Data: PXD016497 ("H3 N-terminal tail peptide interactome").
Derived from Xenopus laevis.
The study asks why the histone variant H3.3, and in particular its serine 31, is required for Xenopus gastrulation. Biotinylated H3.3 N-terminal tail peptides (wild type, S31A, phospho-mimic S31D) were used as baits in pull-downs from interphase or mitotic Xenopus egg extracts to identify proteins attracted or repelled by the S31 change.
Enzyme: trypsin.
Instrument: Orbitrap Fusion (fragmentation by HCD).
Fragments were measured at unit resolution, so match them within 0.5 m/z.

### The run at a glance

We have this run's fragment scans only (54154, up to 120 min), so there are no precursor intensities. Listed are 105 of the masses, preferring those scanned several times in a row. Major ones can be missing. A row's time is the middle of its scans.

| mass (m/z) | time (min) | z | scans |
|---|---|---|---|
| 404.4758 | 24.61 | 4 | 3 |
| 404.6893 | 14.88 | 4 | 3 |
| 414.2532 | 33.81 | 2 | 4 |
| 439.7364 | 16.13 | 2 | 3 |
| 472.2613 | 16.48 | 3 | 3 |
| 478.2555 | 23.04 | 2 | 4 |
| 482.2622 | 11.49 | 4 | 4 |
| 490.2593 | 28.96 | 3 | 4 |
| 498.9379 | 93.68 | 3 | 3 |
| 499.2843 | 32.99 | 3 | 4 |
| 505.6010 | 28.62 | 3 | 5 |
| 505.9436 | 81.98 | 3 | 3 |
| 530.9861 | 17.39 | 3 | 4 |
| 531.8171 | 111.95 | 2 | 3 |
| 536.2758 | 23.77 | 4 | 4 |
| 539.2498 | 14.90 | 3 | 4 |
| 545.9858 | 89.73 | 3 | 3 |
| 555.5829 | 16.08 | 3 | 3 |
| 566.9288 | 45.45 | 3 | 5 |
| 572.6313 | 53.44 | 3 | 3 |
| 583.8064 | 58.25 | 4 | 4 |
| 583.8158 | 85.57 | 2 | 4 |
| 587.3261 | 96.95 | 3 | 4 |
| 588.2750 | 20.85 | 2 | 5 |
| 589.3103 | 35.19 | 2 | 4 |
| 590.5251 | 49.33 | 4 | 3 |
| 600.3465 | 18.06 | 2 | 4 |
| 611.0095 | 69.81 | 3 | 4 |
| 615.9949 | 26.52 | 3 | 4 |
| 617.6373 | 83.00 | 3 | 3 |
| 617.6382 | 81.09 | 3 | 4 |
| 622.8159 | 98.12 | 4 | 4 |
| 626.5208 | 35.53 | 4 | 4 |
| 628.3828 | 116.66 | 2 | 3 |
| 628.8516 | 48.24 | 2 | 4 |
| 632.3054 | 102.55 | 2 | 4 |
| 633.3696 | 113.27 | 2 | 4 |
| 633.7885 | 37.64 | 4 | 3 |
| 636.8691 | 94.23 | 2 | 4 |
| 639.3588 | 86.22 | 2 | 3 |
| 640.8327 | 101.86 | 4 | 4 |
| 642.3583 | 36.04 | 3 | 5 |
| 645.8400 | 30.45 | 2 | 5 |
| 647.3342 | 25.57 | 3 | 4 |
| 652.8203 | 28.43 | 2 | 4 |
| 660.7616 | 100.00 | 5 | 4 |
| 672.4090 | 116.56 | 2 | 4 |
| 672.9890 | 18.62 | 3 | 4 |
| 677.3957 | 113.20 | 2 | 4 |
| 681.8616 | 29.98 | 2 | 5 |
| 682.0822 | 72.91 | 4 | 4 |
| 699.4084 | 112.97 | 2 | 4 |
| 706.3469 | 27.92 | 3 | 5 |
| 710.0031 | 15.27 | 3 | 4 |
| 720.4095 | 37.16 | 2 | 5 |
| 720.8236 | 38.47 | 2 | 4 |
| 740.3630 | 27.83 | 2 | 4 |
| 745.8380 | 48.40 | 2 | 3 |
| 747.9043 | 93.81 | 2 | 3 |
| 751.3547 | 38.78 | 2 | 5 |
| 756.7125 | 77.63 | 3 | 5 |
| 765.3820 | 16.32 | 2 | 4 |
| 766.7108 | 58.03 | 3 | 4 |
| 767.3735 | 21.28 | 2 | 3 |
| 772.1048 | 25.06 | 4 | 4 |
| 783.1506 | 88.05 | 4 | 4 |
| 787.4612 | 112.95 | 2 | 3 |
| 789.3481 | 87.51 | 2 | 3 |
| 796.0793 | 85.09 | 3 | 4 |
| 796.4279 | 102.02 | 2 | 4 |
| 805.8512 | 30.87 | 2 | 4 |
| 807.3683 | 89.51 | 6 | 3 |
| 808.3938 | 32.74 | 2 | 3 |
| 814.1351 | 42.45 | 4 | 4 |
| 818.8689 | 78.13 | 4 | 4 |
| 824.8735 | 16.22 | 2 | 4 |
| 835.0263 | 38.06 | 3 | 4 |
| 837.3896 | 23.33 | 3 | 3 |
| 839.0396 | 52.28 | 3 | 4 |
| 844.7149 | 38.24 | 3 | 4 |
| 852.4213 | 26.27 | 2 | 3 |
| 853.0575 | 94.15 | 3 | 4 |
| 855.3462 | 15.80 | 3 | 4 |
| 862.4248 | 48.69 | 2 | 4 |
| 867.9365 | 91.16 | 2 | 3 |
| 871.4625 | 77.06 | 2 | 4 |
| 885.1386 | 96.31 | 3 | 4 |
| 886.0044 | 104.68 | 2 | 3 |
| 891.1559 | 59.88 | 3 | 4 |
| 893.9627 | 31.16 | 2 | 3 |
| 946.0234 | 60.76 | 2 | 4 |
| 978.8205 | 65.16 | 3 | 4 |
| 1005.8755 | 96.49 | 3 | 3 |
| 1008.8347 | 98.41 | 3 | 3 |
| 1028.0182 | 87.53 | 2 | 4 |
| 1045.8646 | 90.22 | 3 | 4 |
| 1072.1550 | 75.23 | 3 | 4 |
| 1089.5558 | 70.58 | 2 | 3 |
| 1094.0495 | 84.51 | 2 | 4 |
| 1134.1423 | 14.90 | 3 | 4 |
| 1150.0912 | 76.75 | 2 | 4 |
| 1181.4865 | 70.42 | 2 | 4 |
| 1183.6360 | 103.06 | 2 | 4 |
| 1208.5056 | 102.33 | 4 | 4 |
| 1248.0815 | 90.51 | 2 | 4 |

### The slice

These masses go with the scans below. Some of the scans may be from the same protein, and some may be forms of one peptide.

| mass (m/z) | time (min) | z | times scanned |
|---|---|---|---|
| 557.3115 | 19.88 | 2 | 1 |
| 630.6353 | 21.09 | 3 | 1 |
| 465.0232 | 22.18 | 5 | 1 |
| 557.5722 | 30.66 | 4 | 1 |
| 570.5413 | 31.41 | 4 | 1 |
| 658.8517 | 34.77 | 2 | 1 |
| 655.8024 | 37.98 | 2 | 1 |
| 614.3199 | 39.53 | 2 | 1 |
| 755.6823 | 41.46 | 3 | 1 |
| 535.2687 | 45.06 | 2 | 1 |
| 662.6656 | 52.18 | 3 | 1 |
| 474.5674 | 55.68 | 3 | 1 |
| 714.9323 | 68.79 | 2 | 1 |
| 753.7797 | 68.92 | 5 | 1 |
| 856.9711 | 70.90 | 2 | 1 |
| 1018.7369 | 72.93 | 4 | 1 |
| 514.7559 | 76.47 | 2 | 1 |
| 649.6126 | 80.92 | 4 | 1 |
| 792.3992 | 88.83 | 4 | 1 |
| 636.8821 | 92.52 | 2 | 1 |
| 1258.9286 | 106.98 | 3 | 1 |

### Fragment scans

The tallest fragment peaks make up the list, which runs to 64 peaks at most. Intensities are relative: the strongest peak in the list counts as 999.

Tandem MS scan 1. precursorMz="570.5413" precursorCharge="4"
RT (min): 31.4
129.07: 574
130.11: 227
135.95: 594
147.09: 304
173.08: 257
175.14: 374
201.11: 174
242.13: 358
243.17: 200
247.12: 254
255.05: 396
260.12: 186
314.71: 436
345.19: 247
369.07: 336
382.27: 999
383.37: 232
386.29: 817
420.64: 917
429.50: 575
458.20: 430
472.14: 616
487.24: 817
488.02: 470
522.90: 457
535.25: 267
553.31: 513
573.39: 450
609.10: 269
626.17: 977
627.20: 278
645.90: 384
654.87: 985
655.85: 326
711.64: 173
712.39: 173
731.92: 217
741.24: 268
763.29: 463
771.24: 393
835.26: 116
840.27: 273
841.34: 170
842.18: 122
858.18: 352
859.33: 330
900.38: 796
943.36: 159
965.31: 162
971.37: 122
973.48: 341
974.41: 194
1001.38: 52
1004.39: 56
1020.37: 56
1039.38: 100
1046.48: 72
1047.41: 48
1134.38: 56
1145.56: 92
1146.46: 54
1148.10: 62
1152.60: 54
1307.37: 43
Peptide: HRNTFDSIYTAPLHGGLHSR
Certainty: 99%
Assigned peaks: 135.95 [imm. Y], 175.14 [y1], 255.05 [b4++], 386.29 [b6++], 487.24 [y9++], 522.90 [y10++], 573.39 [y11++], 609.10 [y6-NH3 or b10-H2O++], 626.17 [y6], 627.20 [y6 M+1], 654.87 [y12++], 711.64 [y13++], 763.29 [y7], 771.24 [b6], 840.27 [b7-H2O], 841.34 [b7-H2O M+1], 858.18 [b7], 943.36 [a8], 971.37 [b8], 973.48 [y9], 974.41 [y9 M+1], 1134.38 [b9], 1145.56 [y11], 1146.46 [y11 M+1]

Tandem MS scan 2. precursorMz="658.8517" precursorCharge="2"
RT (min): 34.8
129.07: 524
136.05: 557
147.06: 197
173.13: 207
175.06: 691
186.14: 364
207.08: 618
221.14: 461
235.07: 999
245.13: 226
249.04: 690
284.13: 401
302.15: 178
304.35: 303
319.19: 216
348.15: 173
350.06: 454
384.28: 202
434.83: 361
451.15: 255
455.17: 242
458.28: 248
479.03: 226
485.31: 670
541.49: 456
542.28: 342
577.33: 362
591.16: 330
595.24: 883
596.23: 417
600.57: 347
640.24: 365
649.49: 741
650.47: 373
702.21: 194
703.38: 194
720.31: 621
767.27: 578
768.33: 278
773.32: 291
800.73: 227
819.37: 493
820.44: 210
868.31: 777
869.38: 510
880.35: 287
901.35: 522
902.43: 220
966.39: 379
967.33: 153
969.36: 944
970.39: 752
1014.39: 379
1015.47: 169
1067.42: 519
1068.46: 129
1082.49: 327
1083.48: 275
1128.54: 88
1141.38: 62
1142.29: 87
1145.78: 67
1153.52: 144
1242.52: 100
Peptide: YALTTGDHGIIR
Certainty: 99%
Assigned peaks: 175.06 [y1], 207.08 [a2], 235.07 [b2], 348.15 [b3], 384.28 [y7++], 434.83 [y8++], 458.28 [y4], 485.31 [y9++], 577.33 [y11++ or y5-H2O], 595.24 [y5], 596.23 [y5 M+1], 649.49 [parent-H2O++], 767.27 [y7], 768.33 [y7 M+1], 868.31 [y8], 869.38 [y8 M+1], 969.36 [y9], 1082.49 [y10], 1083.48 [y10 M+1], 1153.52 [y11]

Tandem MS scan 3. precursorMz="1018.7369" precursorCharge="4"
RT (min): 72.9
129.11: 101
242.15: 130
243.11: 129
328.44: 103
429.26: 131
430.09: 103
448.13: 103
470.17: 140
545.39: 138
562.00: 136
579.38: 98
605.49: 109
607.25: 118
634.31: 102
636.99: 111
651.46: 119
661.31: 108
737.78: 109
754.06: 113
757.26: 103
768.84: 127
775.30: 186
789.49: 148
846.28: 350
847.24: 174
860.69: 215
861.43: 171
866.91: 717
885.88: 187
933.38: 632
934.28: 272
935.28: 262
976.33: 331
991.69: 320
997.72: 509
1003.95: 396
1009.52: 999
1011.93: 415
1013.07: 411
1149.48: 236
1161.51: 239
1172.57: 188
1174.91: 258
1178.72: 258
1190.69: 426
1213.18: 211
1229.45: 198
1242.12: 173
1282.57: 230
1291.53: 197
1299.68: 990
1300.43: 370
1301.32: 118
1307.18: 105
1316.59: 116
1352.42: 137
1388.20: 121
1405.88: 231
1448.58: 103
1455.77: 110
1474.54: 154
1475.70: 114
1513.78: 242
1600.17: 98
Peptide: NQGHSGLSSFRPPRFQNEIGSSVDPDTDLSANVNSWR
Certainty: 90%
Assigned peaks: 448.13 [y3], 562.00 [y4], 661.31 [y5], 737.78 [y13++ or b20+++], 757.26 [y6-H2O], 775.30 [y6], 846.28 [y7], 847.24 [y7 M+1], 866.91 [b24+++], 933.38 [y8], 934.28 [y8 M+1], 1009.52 [b28+++], 1011.93 [b18-H2O++ or b18-NH3++], 1149.48 [b21++], 1161.51 [y10], 1242.12 [b23++], 1299.68 [b24++], 1405.88 [b26++], 1474.54 [y13], 1475.70 [y13 M+1], 1513.78 [b28++]

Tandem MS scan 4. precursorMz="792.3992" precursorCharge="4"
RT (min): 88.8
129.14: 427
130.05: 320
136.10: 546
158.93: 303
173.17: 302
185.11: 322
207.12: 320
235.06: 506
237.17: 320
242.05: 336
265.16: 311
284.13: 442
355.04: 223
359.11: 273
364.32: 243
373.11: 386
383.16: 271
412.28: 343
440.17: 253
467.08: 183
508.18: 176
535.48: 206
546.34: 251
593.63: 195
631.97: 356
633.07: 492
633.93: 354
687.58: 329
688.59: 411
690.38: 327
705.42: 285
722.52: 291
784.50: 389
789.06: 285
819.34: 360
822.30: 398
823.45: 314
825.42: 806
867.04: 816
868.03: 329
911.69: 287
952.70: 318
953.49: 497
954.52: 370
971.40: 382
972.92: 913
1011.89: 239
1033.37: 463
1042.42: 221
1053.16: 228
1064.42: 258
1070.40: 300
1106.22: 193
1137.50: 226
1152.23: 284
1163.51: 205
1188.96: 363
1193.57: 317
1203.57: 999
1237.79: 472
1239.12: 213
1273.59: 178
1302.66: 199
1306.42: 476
Peptide: GTVTYVAPPGHYDTSDVVLELEFEGVKDK selected as M+1
Certainty: 55%
Assigned peaks: 129.14 [y1-H2O], 136.10 [imm. Y], 158.93 [b2], 359.11 [b4], 546.34 [y5], 822.30 [y7], 825.42 [y22+++], 1042.42 [b20-H2O++], 1064.42 [y9], 1163.51 [b22-H2O++], 1188.96 [y21++], 1193.57 [y10], 1237.79 [y22++], 1273.59 [y23++]

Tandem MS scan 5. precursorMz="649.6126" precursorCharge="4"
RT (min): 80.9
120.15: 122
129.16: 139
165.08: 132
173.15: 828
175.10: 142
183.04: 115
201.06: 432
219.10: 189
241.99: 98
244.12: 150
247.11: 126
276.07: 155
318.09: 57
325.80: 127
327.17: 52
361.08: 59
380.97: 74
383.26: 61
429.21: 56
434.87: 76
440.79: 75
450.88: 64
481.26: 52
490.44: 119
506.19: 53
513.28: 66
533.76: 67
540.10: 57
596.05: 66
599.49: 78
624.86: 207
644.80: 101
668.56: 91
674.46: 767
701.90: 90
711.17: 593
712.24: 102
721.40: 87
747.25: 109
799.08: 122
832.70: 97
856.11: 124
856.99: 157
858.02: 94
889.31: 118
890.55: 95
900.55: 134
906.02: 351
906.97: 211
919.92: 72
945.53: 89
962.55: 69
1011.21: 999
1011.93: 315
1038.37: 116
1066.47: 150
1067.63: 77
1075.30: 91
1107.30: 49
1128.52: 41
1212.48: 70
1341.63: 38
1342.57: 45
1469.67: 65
Peptide: SLVFQPLVELKEQTDFAHRLPK
Certainty: 99%
Assigned peaks: 120.15 [imm. F], 129.16 [y1-H2O], 173.15 [a2], 183.04 [b2-H2O], 201.06 [b2], 244.12 [y2], 325.80 [y5++], 429.21 [b4-H2O], 434.87 [y7++], 513.28 [y4], 674.46 [y17+++], 711.17 [y18-H2O+++], 721.40 [y6], 747.25 [b19+++ or b13-H2O++], 906.02 [y15++], 962.55 [y16++], 1011.21 [y17++], 1075.30 [y18++], 1212.48 [y10], 1341.63 [y11], 1469.67 [y12]

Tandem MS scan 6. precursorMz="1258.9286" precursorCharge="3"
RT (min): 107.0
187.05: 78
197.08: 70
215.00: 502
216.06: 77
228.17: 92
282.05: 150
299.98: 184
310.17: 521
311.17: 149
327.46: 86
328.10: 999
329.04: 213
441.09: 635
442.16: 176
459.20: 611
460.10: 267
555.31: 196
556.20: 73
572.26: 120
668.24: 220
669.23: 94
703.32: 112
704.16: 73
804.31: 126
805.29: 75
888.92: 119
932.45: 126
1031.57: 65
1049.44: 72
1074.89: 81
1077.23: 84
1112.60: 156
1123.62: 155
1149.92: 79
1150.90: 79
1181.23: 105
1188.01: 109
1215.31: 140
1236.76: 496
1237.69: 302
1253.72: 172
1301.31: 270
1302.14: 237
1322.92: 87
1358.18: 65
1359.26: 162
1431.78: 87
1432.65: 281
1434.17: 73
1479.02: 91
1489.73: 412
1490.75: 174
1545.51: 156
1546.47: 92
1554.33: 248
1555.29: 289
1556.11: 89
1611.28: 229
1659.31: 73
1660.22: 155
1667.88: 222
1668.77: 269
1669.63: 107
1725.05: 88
Peptide: [Acetyl]-ATLLNLEDFDEPETRPDTSYYNTDKTMLPAGSK
Certainty: 99%
Assigned peaks: 187.05 [a2], 197.08 [b2-H2O], 215.00 [b2], 310.17 [b3-H2O], 328.10 [b3], 441.09 [b4], 459.20 [y5], 555.31 [b5], 556.20 [b5 M+1], 572.26 [y6], 668.24 [b6], 669.23 [b6 M+1], 703.32 [y7], 804.31 [y8], 805.29 [y8 M+1], 888.92 [y16++], 932.45 [y9], 1031.57 [a9], 1123.62 [y20++], 1149.92 [y30+++], 1181.23 [b31+++], 1188.01 [y21++], 1236.76 [y22++], 1301.31 [y23++], 1432.65 [y25++], 1489.73 [y26++], 1554.33 [y27++], 1667.88 [y29++]

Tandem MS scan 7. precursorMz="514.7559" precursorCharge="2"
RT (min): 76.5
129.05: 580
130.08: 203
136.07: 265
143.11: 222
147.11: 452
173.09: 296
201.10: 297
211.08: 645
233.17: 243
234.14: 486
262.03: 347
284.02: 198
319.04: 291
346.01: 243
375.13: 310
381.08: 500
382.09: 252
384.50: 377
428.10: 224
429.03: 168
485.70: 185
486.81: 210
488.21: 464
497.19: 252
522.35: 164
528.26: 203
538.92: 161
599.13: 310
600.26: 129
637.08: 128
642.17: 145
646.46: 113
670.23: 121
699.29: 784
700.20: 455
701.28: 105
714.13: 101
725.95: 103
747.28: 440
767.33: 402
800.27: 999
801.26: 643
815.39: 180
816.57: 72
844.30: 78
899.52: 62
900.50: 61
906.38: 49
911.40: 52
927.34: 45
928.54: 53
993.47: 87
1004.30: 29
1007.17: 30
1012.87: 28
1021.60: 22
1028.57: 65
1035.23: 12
Peptide: [Acetyl]-SVTGNFFSK
Certainty: 99%
Assigned peaks: 129.05 [y1-H2O], 147.11 [y1], 201.10 [a2], 211.08 [b2-H2O], 234.14 [y2], 381.08 [y3], 528.26 [y4], 642.17 [y5], 699.29 [y6], 700.20 [y6 M+1], 800.27 [y7], 801.26 [y7 M+1], 899.52 [y8]

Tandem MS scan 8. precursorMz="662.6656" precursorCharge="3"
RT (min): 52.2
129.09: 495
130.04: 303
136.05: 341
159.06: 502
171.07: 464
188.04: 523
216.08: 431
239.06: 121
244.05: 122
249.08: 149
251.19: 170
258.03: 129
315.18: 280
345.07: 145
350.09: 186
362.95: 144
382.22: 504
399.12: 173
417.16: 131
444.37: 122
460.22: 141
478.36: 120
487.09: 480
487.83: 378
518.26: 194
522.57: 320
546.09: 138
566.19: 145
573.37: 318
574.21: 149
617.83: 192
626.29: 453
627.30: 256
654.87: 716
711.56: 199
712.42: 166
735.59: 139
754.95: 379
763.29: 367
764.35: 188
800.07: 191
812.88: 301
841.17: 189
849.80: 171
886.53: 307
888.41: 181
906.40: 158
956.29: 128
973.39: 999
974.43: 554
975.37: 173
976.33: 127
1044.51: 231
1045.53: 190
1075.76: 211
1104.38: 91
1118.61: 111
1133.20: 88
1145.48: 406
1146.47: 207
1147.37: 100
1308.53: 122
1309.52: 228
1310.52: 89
Compared with scan 1, the neutral mass is about 293.16 Da lighter. The peaks in common include that scan's y7, y9, y9++, y10++, y11, y11++, y12++ and y13++. Moved by the same mass: that scan's b9 to 841.17 (b7 here).
Peptide: NTFDSIYTAPLHGGLHSR
Certainty: 99%
Assigned peaks: 136.05 [imm. Y], 188.04 [a2], 216.08 [b2], 244.05 [y2-H2O], 345.07 [b3-H2O], 362.95 [b3], 399.12 [y3], 478.36 [y9-H2O++], 487.09 [y9++], 522.57 [y10++], 573.37 [y11++], 626.29 [y6], 654.87 [y12++], 711.56 [y13++], 754.95 [y14++], 763.29 [y7], 764.35 [y7 M+1], 812.88 [y15++], 841.17 [b7], 906.40 [b17++], 973.39 [y9], 974.43 [y9 M+1], 1044.51 [y10], 1045.53 [y10 M+1], 1145.48 [y11], 1146.47 [y11 M+1], 1308.53 [y12]

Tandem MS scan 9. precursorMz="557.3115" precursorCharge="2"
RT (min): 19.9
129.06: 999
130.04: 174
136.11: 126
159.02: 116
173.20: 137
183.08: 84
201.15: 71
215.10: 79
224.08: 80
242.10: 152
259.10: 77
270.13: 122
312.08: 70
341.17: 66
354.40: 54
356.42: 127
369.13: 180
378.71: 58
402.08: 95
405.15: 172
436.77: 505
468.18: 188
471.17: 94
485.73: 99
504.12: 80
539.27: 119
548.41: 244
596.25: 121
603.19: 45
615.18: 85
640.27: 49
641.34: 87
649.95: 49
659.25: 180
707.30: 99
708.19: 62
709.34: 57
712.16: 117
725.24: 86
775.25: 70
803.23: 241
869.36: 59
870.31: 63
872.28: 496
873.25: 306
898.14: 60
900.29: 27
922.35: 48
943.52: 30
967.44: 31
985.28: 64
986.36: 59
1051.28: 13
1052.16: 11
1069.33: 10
Peptide: KLPGDVVKEE
Certainty: 99%
Assigned peaks: 224.08 [b2-H2O], 242.10 [b2], 259.10 [y2-H2O], 405.15 [y3], 436.77 [y8++], 504.12 [y4], 548.41 [parent-H2O++], 603.19 [y5], 775.25 [y7], 872.28 [y8], 873.25 [y8 M+1], 967.44 [y9-H2O], 985.28 [y9]

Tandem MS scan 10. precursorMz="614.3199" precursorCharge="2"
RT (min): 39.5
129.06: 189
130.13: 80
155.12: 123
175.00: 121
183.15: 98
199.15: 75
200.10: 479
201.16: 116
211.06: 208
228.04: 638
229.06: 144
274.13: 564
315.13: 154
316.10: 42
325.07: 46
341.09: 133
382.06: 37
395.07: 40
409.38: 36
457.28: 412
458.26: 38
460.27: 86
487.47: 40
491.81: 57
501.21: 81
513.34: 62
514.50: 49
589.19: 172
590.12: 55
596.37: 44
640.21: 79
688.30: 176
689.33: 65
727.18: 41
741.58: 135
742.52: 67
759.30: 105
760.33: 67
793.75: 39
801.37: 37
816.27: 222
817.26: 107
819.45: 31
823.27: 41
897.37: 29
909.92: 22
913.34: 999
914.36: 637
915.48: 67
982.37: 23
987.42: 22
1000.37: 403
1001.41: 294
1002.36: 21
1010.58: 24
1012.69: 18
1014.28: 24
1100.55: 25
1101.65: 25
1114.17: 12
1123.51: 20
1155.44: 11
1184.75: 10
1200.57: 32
Peptide: NLSPGAVEADVR
Certainty: 99%
Assigned peaks: 175.00 [y1], 200.10 [a2], 211.06 [b2-NH3], 228.04 [b2], 274.13 [y2], 315.13 [b3], 395.07 [b4-NH3], 457.28 [y9++], 460.27 [y4], 501.21 [y10++], 589.19 [y5], 590.12 [y5 M+1], 688.30 [y6], 689.33 [y6 M+1], 759.30 [y7], 760.33 [y7 M+1], 816.27 [y8], 817.26 [y8 M+1], 913.34 [y9], 914.36 [y9 M+1], 982.37 [y10-H2O], 1000.37 [y10], 1001.41 [y10 M+1]

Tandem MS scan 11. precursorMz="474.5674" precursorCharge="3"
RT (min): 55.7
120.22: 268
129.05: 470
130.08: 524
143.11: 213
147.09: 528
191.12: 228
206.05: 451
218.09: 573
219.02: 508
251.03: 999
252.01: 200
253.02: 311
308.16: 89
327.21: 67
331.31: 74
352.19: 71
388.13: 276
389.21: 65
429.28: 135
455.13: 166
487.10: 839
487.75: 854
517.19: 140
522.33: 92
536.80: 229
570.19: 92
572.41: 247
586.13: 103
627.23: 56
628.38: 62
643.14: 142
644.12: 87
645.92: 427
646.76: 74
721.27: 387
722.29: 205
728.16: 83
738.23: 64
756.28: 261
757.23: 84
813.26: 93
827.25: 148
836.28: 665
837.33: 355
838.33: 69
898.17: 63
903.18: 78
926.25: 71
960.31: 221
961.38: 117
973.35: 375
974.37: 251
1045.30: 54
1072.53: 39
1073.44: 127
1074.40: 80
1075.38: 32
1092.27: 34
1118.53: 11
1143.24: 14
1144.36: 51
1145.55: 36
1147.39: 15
Peptide: MFAVHDGFEGLAK
Certainty: 99%
Assigned peaks: 129.05 [y1-H2O], 147.09 [y1], 218.09 [y2], 251.03 [a2], 331.31 [y3], 388.13 [y4], 389.21 [y4 M+1], 487.10 [y9++], 517.19 [y5], 536.80 [y10++], 572.41 [y11++], 586.13 [b5], 645.92 [y12++], 721.27 [y7], 722.29 [y7 M+1], 836.28 [y8], 837.33 [y8 M+1], 973.35 [y9], 974.37 [y9 M+1], 1072.53 [y10], 1073.44 [b10-H2O], 1074.40 [b10-H2O M+1]

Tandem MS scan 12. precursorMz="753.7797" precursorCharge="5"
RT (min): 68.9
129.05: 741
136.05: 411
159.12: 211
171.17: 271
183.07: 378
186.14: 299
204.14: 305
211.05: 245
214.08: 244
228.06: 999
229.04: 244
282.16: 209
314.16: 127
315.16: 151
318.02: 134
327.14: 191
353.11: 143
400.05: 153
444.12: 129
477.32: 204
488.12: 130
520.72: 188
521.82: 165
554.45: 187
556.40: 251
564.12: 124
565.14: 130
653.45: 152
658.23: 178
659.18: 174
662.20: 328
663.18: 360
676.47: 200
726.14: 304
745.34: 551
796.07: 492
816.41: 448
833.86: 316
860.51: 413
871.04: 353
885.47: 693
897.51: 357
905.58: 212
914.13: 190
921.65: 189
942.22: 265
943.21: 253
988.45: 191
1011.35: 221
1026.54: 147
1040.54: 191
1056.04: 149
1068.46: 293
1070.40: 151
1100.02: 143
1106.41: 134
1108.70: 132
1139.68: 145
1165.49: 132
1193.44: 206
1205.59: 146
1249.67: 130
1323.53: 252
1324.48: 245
Peptide: LNVASDDVKNVIIWGNHSSTQYPDASHASVNLQGK
Certainty: 90%
Assigned peaks: 129.05 [y1-H2O], 136.05 [imm. Y], 159.12 [imm. W], 186.14 [y2-H2O], 204.14 [y2], 211.05 [b2-NH3], 228.06 [b2], 314.16 [y3-H2O], 327.14 [b3], 477.32 [y9++], 520.72 [y10++], 556.40 [y11++], 658.23 [y6], 662.20 [y13++], 676.47 [y19+++], 745.34 [y7], 816.41 [y8], 871.04 [y24+++], 885.47 [b24+++], 1040.54 [y10], 1056.04 [y29+++], 1323.53 [y13], 1324.48 [y13 M+1]

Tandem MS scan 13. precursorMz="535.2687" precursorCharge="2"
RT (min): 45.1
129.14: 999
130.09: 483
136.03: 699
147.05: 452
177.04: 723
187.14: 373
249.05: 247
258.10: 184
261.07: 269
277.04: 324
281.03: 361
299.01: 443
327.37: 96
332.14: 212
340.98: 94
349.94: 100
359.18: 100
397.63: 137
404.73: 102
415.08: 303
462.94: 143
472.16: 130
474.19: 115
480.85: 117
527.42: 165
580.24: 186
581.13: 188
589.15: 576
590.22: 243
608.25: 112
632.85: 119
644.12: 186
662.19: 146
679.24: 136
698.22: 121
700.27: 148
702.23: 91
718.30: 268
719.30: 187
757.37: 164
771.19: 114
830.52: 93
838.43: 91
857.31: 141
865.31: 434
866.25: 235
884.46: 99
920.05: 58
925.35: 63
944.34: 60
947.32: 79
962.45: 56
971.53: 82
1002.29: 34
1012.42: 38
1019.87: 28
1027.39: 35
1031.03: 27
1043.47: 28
Peptide: GFFEGSIANK
Certainty: 99%
Assigned peaks: 147.05 [y1], 177.04 [a2], 261.07 [y2], 332.14 [y3], 589.15 [y6], 590.22 [y6 M+1], 700.27 [y7-H2O], 718.30 [y7], 865.31 [y8], 866.25 [y8 M+1], 1012.42 [y9]

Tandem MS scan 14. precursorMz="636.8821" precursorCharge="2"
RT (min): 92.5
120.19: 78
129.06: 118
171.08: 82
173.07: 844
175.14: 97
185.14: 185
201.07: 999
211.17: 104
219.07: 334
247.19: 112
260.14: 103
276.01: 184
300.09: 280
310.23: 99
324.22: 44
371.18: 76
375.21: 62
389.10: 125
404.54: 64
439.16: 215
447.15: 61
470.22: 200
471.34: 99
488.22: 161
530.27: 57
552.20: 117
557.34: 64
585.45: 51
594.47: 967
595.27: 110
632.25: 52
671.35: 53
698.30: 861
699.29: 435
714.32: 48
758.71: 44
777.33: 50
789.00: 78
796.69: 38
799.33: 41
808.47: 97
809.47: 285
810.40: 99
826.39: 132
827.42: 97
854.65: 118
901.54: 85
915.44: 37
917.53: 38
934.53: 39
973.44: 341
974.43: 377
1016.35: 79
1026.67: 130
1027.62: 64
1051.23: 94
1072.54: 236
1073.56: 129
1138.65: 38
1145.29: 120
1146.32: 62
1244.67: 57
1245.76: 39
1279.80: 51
Peptide: SLVFQPLVELK
Certainty: 99%
Assigned peaks: 129.06 [y1-H2O], 173.07 [a2], 201.07 [b2], 260.14 [y2], 300.09 [b3], 371.18 [y3-H2O], 389.10 [y3], 447.15 [b4], 470.22 [y4-H2O], 488.22 [y4], 557.34 [b5-H2O], 698.30 [y6], 699.29 [y6 M+1], 808.47 [y7-H2O], 809.47 [y7-NH3], 810.40 [y7-NH3 M+1], 826.39 [y7], 973.44 [y8], 1072.54 [y9], 1073.56 [y9 M+1]

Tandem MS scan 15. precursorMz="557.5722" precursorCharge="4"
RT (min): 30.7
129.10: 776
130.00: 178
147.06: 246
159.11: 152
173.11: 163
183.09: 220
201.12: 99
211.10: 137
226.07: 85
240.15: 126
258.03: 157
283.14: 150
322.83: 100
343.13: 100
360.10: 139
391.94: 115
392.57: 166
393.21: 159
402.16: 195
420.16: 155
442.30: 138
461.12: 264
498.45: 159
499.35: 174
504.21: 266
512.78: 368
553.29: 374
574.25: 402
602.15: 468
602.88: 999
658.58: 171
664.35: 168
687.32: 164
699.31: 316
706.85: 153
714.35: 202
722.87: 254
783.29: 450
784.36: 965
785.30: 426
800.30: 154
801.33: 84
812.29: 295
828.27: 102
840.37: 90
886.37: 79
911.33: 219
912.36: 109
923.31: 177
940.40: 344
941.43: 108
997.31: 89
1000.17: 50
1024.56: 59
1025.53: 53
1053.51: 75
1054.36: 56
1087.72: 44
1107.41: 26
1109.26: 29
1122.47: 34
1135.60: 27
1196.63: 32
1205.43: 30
Peptide: SIRPVTEKLPANHPLLTGQR
Certainty: 99%
Assigned peaks: 173.11 [a2], 183.09 [b2-H2O], 201.12 [b2], 343.13 [y3-NH3], 360.10 [y3], 461.12 [y4], 512.78 [b9++], 574.25 [y5], 602.15 [y11++], 687.32 [y6], 722.87 [y13++ or b13++], 783.29 [b7], 784.36 [y7], 785.30 [y7 M+1], 911.33 [b8], 912.36 [b8 M+1], 1024.56 [b9]

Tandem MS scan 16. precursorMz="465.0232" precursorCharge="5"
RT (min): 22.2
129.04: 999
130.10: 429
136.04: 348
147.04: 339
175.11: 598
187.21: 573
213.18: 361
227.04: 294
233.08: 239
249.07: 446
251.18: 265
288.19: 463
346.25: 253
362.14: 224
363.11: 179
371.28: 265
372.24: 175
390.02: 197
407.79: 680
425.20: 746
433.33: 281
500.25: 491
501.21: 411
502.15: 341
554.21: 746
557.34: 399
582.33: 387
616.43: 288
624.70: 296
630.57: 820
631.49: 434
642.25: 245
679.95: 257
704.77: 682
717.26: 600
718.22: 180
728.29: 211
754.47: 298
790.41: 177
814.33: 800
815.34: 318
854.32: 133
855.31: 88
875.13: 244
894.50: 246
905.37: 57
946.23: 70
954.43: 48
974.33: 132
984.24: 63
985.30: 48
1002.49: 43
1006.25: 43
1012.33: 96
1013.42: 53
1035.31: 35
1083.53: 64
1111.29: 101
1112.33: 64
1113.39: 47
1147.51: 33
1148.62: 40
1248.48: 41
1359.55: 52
Peptide: MQHHSEERPEFVPYEHLR
Certainty: 99%
Assigned peaks: 136.04 [imm. Y], 175.11 [y1], 213.18 [y3++], 288.19 [y2], 407.79 [y6++], 425.20 [y3], 554.21 [y4], 642.25 [y15+++], 704.77 [b11++], 717.26 [y5], 718.22 [y5 M+1], 754.47 [b12++], 814.33 [y6], 815.34 [y6 M+1], 894.50 [y14++], 1035.31 [b8]

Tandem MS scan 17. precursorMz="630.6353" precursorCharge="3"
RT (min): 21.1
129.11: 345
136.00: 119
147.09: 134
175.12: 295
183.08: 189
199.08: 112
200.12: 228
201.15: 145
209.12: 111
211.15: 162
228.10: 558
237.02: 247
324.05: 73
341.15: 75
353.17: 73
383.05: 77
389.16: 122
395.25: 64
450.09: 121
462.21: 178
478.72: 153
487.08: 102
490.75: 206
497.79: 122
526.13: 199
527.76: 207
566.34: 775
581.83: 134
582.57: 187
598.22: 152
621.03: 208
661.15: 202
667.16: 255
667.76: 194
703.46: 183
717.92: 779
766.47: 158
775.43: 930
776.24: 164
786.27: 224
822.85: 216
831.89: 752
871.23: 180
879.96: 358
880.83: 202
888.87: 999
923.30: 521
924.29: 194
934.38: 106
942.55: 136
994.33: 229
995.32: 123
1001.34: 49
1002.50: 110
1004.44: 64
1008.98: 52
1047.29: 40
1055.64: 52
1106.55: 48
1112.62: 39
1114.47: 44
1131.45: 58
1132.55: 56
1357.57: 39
Peptide: INLDTSDHAHMEHITR
Certainty: 99%
Assigned peaks: 175.12 [y1], 200.12 [a2], 228.10 [b2], 324.05 [b3-NH3], 341.15 [b3], 389.16 [y3], 462.21 [y7++], 497.79 [y8++], 526.13 [y4], 566.34 [y9++], 667.16 [y11++], 717.92 [y12++], 766.47 [y13-H2O++], 775.43 [y13++], 786.27 [y6], 822.85 [y14-H2O++], 831.89 [y14++], 879.96 [y15-H2O++], 888.87 [y15++], 923.30 [y7], 924.29 [y7 M+1], 994.33 [y8], 995.32 [y8 M+1], 1114.47 [y9-NH3], 1131.45 [y9]

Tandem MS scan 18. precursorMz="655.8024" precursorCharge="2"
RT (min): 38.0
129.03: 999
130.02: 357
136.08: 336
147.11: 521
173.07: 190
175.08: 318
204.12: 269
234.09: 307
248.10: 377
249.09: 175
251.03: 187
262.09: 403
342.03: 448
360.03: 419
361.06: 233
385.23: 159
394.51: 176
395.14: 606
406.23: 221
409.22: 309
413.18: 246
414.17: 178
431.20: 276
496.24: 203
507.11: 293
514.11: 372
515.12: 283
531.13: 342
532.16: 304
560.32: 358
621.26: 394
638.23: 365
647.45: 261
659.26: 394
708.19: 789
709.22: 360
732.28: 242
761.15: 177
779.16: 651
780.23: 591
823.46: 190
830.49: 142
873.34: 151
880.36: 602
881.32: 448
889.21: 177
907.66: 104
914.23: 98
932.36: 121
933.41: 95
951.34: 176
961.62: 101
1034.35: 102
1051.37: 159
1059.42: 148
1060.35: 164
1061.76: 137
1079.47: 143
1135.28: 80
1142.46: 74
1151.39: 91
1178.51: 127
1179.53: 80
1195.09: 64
Peptide: [Gln->pyro-Glu]-QFTATASNTGSSR
Certainty: 99%
Assigned peaks: 175.08 [y1], 262.09 [y2], 342.03 [b3-H2O], 360.03 [b3], 406.23 [y4], 413.18 [b4-H2O], 431.20 [b4], 507.11 [y5], 514.11 [b5-H2O], 621.26 [y6], 708.19 [y7], 709.22 [y7 M+1], 779.16 [y8], 880.36 [y9], 951.34 [y10]

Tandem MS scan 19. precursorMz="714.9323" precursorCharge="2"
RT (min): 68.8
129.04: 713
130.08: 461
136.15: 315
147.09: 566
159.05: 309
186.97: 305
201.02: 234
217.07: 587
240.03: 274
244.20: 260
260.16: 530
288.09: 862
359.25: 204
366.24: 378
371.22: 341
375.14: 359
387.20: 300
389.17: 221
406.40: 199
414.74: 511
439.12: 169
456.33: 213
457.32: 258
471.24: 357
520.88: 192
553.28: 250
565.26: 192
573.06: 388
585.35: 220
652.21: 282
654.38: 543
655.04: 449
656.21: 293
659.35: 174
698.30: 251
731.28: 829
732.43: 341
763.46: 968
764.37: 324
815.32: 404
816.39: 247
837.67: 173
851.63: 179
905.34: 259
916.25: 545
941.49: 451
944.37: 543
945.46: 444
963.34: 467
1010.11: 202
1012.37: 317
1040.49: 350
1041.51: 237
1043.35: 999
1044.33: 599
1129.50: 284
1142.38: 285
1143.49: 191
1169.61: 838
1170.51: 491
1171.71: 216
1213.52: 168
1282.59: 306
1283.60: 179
Compared with scan 14, this peptide measures about 156.10 Da heavier. The peaks in common include scan 14's y2, y3 and y6. Shifted by that mass: scan 14's b3 to 456.33 (b4 here).
Peptide: RSLVFQPLVELK
Certainty: 99%
Assigned peaks: 129.04 [a1], 147.09 [y1], 244.20 [b2], 260.16 [y2], 366.24 [b6++], 389.17 [y3], 414.74 [b7++], 439.12 [b4-NH3], 456.33 [b4], 471.24 [b8++ or y4-NH3], 520.88 [b9++], 585.35 [b5-H2O], 698.30 [y6], 731.28 [b6], 732.43 [b6 M+1], 941.49 [b8], 1040.49 [b9], 1041.51 [b9 M+1], 1169.61 [b10], 1170.51 [b10 M+1], 1282.59 [b11], 1283.60 [b11 M+1]

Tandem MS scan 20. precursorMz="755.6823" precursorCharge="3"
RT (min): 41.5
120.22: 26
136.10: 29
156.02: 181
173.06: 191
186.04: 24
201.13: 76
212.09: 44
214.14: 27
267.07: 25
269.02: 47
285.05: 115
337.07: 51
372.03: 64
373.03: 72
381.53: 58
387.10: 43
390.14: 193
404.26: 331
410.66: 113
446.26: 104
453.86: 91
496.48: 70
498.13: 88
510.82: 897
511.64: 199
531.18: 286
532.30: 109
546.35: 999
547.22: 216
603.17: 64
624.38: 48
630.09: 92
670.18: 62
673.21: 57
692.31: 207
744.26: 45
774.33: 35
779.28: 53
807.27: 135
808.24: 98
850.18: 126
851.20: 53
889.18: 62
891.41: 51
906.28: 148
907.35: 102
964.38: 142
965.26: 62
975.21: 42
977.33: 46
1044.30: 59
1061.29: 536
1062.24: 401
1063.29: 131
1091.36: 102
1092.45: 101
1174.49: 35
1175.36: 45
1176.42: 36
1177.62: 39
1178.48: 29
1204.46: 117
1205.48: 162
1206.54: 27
Peptide: SLFHNAHVNALPNGYEESEH
Certainty: 99%
Assigned peaks: 136.10 [imm. Y], 156.02 [y1], 173.06 [a2], 201.13 [b2], 267.07 [y2-H2O], 285.05 [y2], 372.03 [y3], 404.26 [b7++], 453.86 [b8++], 510.82 [b9++], 531.18 [y9++], 546.35 [b10++], 630.09 [y5], 670.18 [b6], 779.28 [a7], 807.27 [b7], 850.18 [y7], 851.20 [y7 M+1], 906.28 [b8], 907.35 [b8 M+1], 964.38 [y8], 965.26 [y8 M+1], 1044.30 [y9-NH3], 1061.29 [y9], 1062.24 [y9 M+1], 1091.36 [b10], 1174.49 [y10], 1204.46 [b11]

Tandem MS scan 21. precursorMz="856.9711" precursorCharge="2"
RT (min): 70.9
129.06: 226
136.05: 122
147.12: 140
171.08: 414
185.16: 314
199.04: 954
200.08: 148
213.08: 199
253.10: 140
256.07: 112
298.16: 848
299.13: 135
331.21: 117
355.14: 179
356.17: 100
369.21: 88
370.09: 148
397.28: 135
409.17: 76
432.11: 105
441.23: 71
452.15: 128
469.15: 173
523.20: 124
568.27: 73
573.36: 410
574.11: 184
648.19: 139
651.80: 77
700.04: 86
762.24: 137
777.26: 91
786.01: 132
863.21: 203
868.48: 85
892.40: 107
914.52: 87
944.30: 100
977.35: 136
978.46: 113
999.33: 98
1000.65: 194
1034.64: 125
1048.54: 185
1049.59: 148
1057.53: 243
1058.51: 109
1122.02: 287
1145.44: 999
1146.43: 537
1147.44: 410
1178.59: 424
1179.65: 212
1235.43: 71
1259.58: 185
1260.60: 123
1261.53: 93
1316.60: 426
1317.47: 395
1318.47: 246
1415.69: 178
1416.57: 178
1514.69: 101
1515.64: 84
Peptide: VVVVGNPANTNCLTALK
Certainty: 99%
Assigned peaks: 129.06 [y1-H2O], 147.12 [y1], 171.08 [a2], 199.04 [b2], 298.16 [b3], 331.21 [y3], 369.21 [a4], 397.28 [b4], 432.11 [y4 or y8++], 568.27 [b6], 573.36 [y11++], 648.19 [y6 or b7-NH3], 762.24 [y7], 977.35 [y9], 1048.54 [y10], 1049.59 [y10 M+1], 1145.44 [y11], 1146.43 [y11 M+1], 1259.58 [y12], 1260.60 [y12 M+1], 1316.60 [y13], 1317.47 [y13 M+1], 1415.69 [y14], 1416.57 [y14 M+1], 1514.69 [y15], 1515.64 [y15 M+1]

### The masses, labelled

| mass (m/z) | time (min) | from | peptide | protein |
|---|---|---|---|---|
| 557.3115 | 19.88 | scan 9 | KLPGDVVKEE | trafd1.L |
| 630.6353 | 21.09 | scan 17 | INLDTSDHAHMEHITR | pfkm.S |
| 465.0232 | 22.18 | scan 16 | MQHHSEERPEFVPYEHLR | cox6a1.L |
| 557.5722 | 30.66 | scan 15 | SIRPVTEKLPANHPLLTGQR | atp6v1a.L |
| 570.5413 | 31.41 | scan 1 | HRNTFDSIYTAPLHGGLHSR | trafd1.L |
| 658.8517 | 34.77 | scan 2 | YALTTGDHGIIR | copa.L |
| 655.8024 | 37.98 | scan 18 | [Gln->pyro-Glu]-QFTATASNTGSSR | trafd1.L |
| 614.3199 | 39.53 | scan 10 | NLSPGAVEADVR | copa.L |
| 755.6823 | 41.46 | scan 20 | SLFHNAHVNALPNGYEESEH | cox6a1.L |
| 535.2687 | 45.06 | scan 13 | GFFEGSIANK | copa.L |
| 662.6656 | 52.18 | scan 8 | NTFDSIYTAPLHGGLHSR | trafd1.L |
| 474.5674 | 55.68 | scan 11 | MFAVHDGFEGLAK | pfkm.S |
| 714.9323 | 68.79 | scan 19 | RSLVFQPLVELK | pfkm.S |
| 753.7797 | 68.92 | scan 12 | LNVASDDVKNVIIWGNHSSTQYPDASHASVNLQGK | mdh1.L |
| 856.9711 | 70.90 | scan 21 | VVVVGNPANTNCLTALK | mdh1.L |
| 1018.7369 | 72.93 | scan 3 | NQGHSGLSSFRPPRFQNEIGSSVDPDTDLSANVNSWR | trafd1.L |
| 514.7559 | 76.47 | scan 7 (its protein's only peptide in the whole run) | [Acetyl]-SVTGNFFSK | ska3 (rests on one peptide) |
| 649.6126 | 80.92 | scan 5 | SLVFQPLVELKEQTDFAHRLPK | pfkm.S |
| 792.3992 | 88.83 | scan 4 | GTVTYVAPPGHYDTSDVVLELEFEGVKDK selected as M+1 (uncertain) | atp6v1a.L, if the peptide is right |
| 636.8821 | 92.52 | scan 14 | SLVFQPLVELK | pfkm.S |
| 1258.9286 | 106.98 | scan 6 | [Acetyl]-ATLLNLEDFDEPETRPDTSYYNTDKTMLPAGSK | pfkm.S |

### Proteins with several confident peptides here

- Scans 1, 3, 8, 9 and 18: 5 peptides of TRAF-type zinc finger domain-containing protein 1 (trafd1.L, A0A1L8I1A6). These scans cover residues 219-255, 555-574, 578-590 and 597-606 of its 606 residues.
- Scans 2, 10 and 13: 3 peptides of Coatomer subunit alpha (copa.L, A0A8J0TIC5). These scans cover residues 171-182, 567-578 and 832-841 of its 1240 residues.
- Scans 5, 6, 11, 14, 17 and 19: 6 peptides of ATP-dependent 6-phosphofructokinase (pfkm.S, Q6DD69). These scans cover residues 2-34, 461-473, 744-766 and 785-800 of its 808 residues.
- Scans 12 and 21: 2 peptides of Malate dehydrogenase (mdh1.L, A0A8J0QHL7). These scans cover residues 126-142 and 171-205 of its 353 residues.
- Scans 16 and 20: 2 peptides of Cytochrome c oxidase subunit (cox6a1.L, Q4FZP3). These scans cover residues 61-78 and 92-111 of its 111 residues.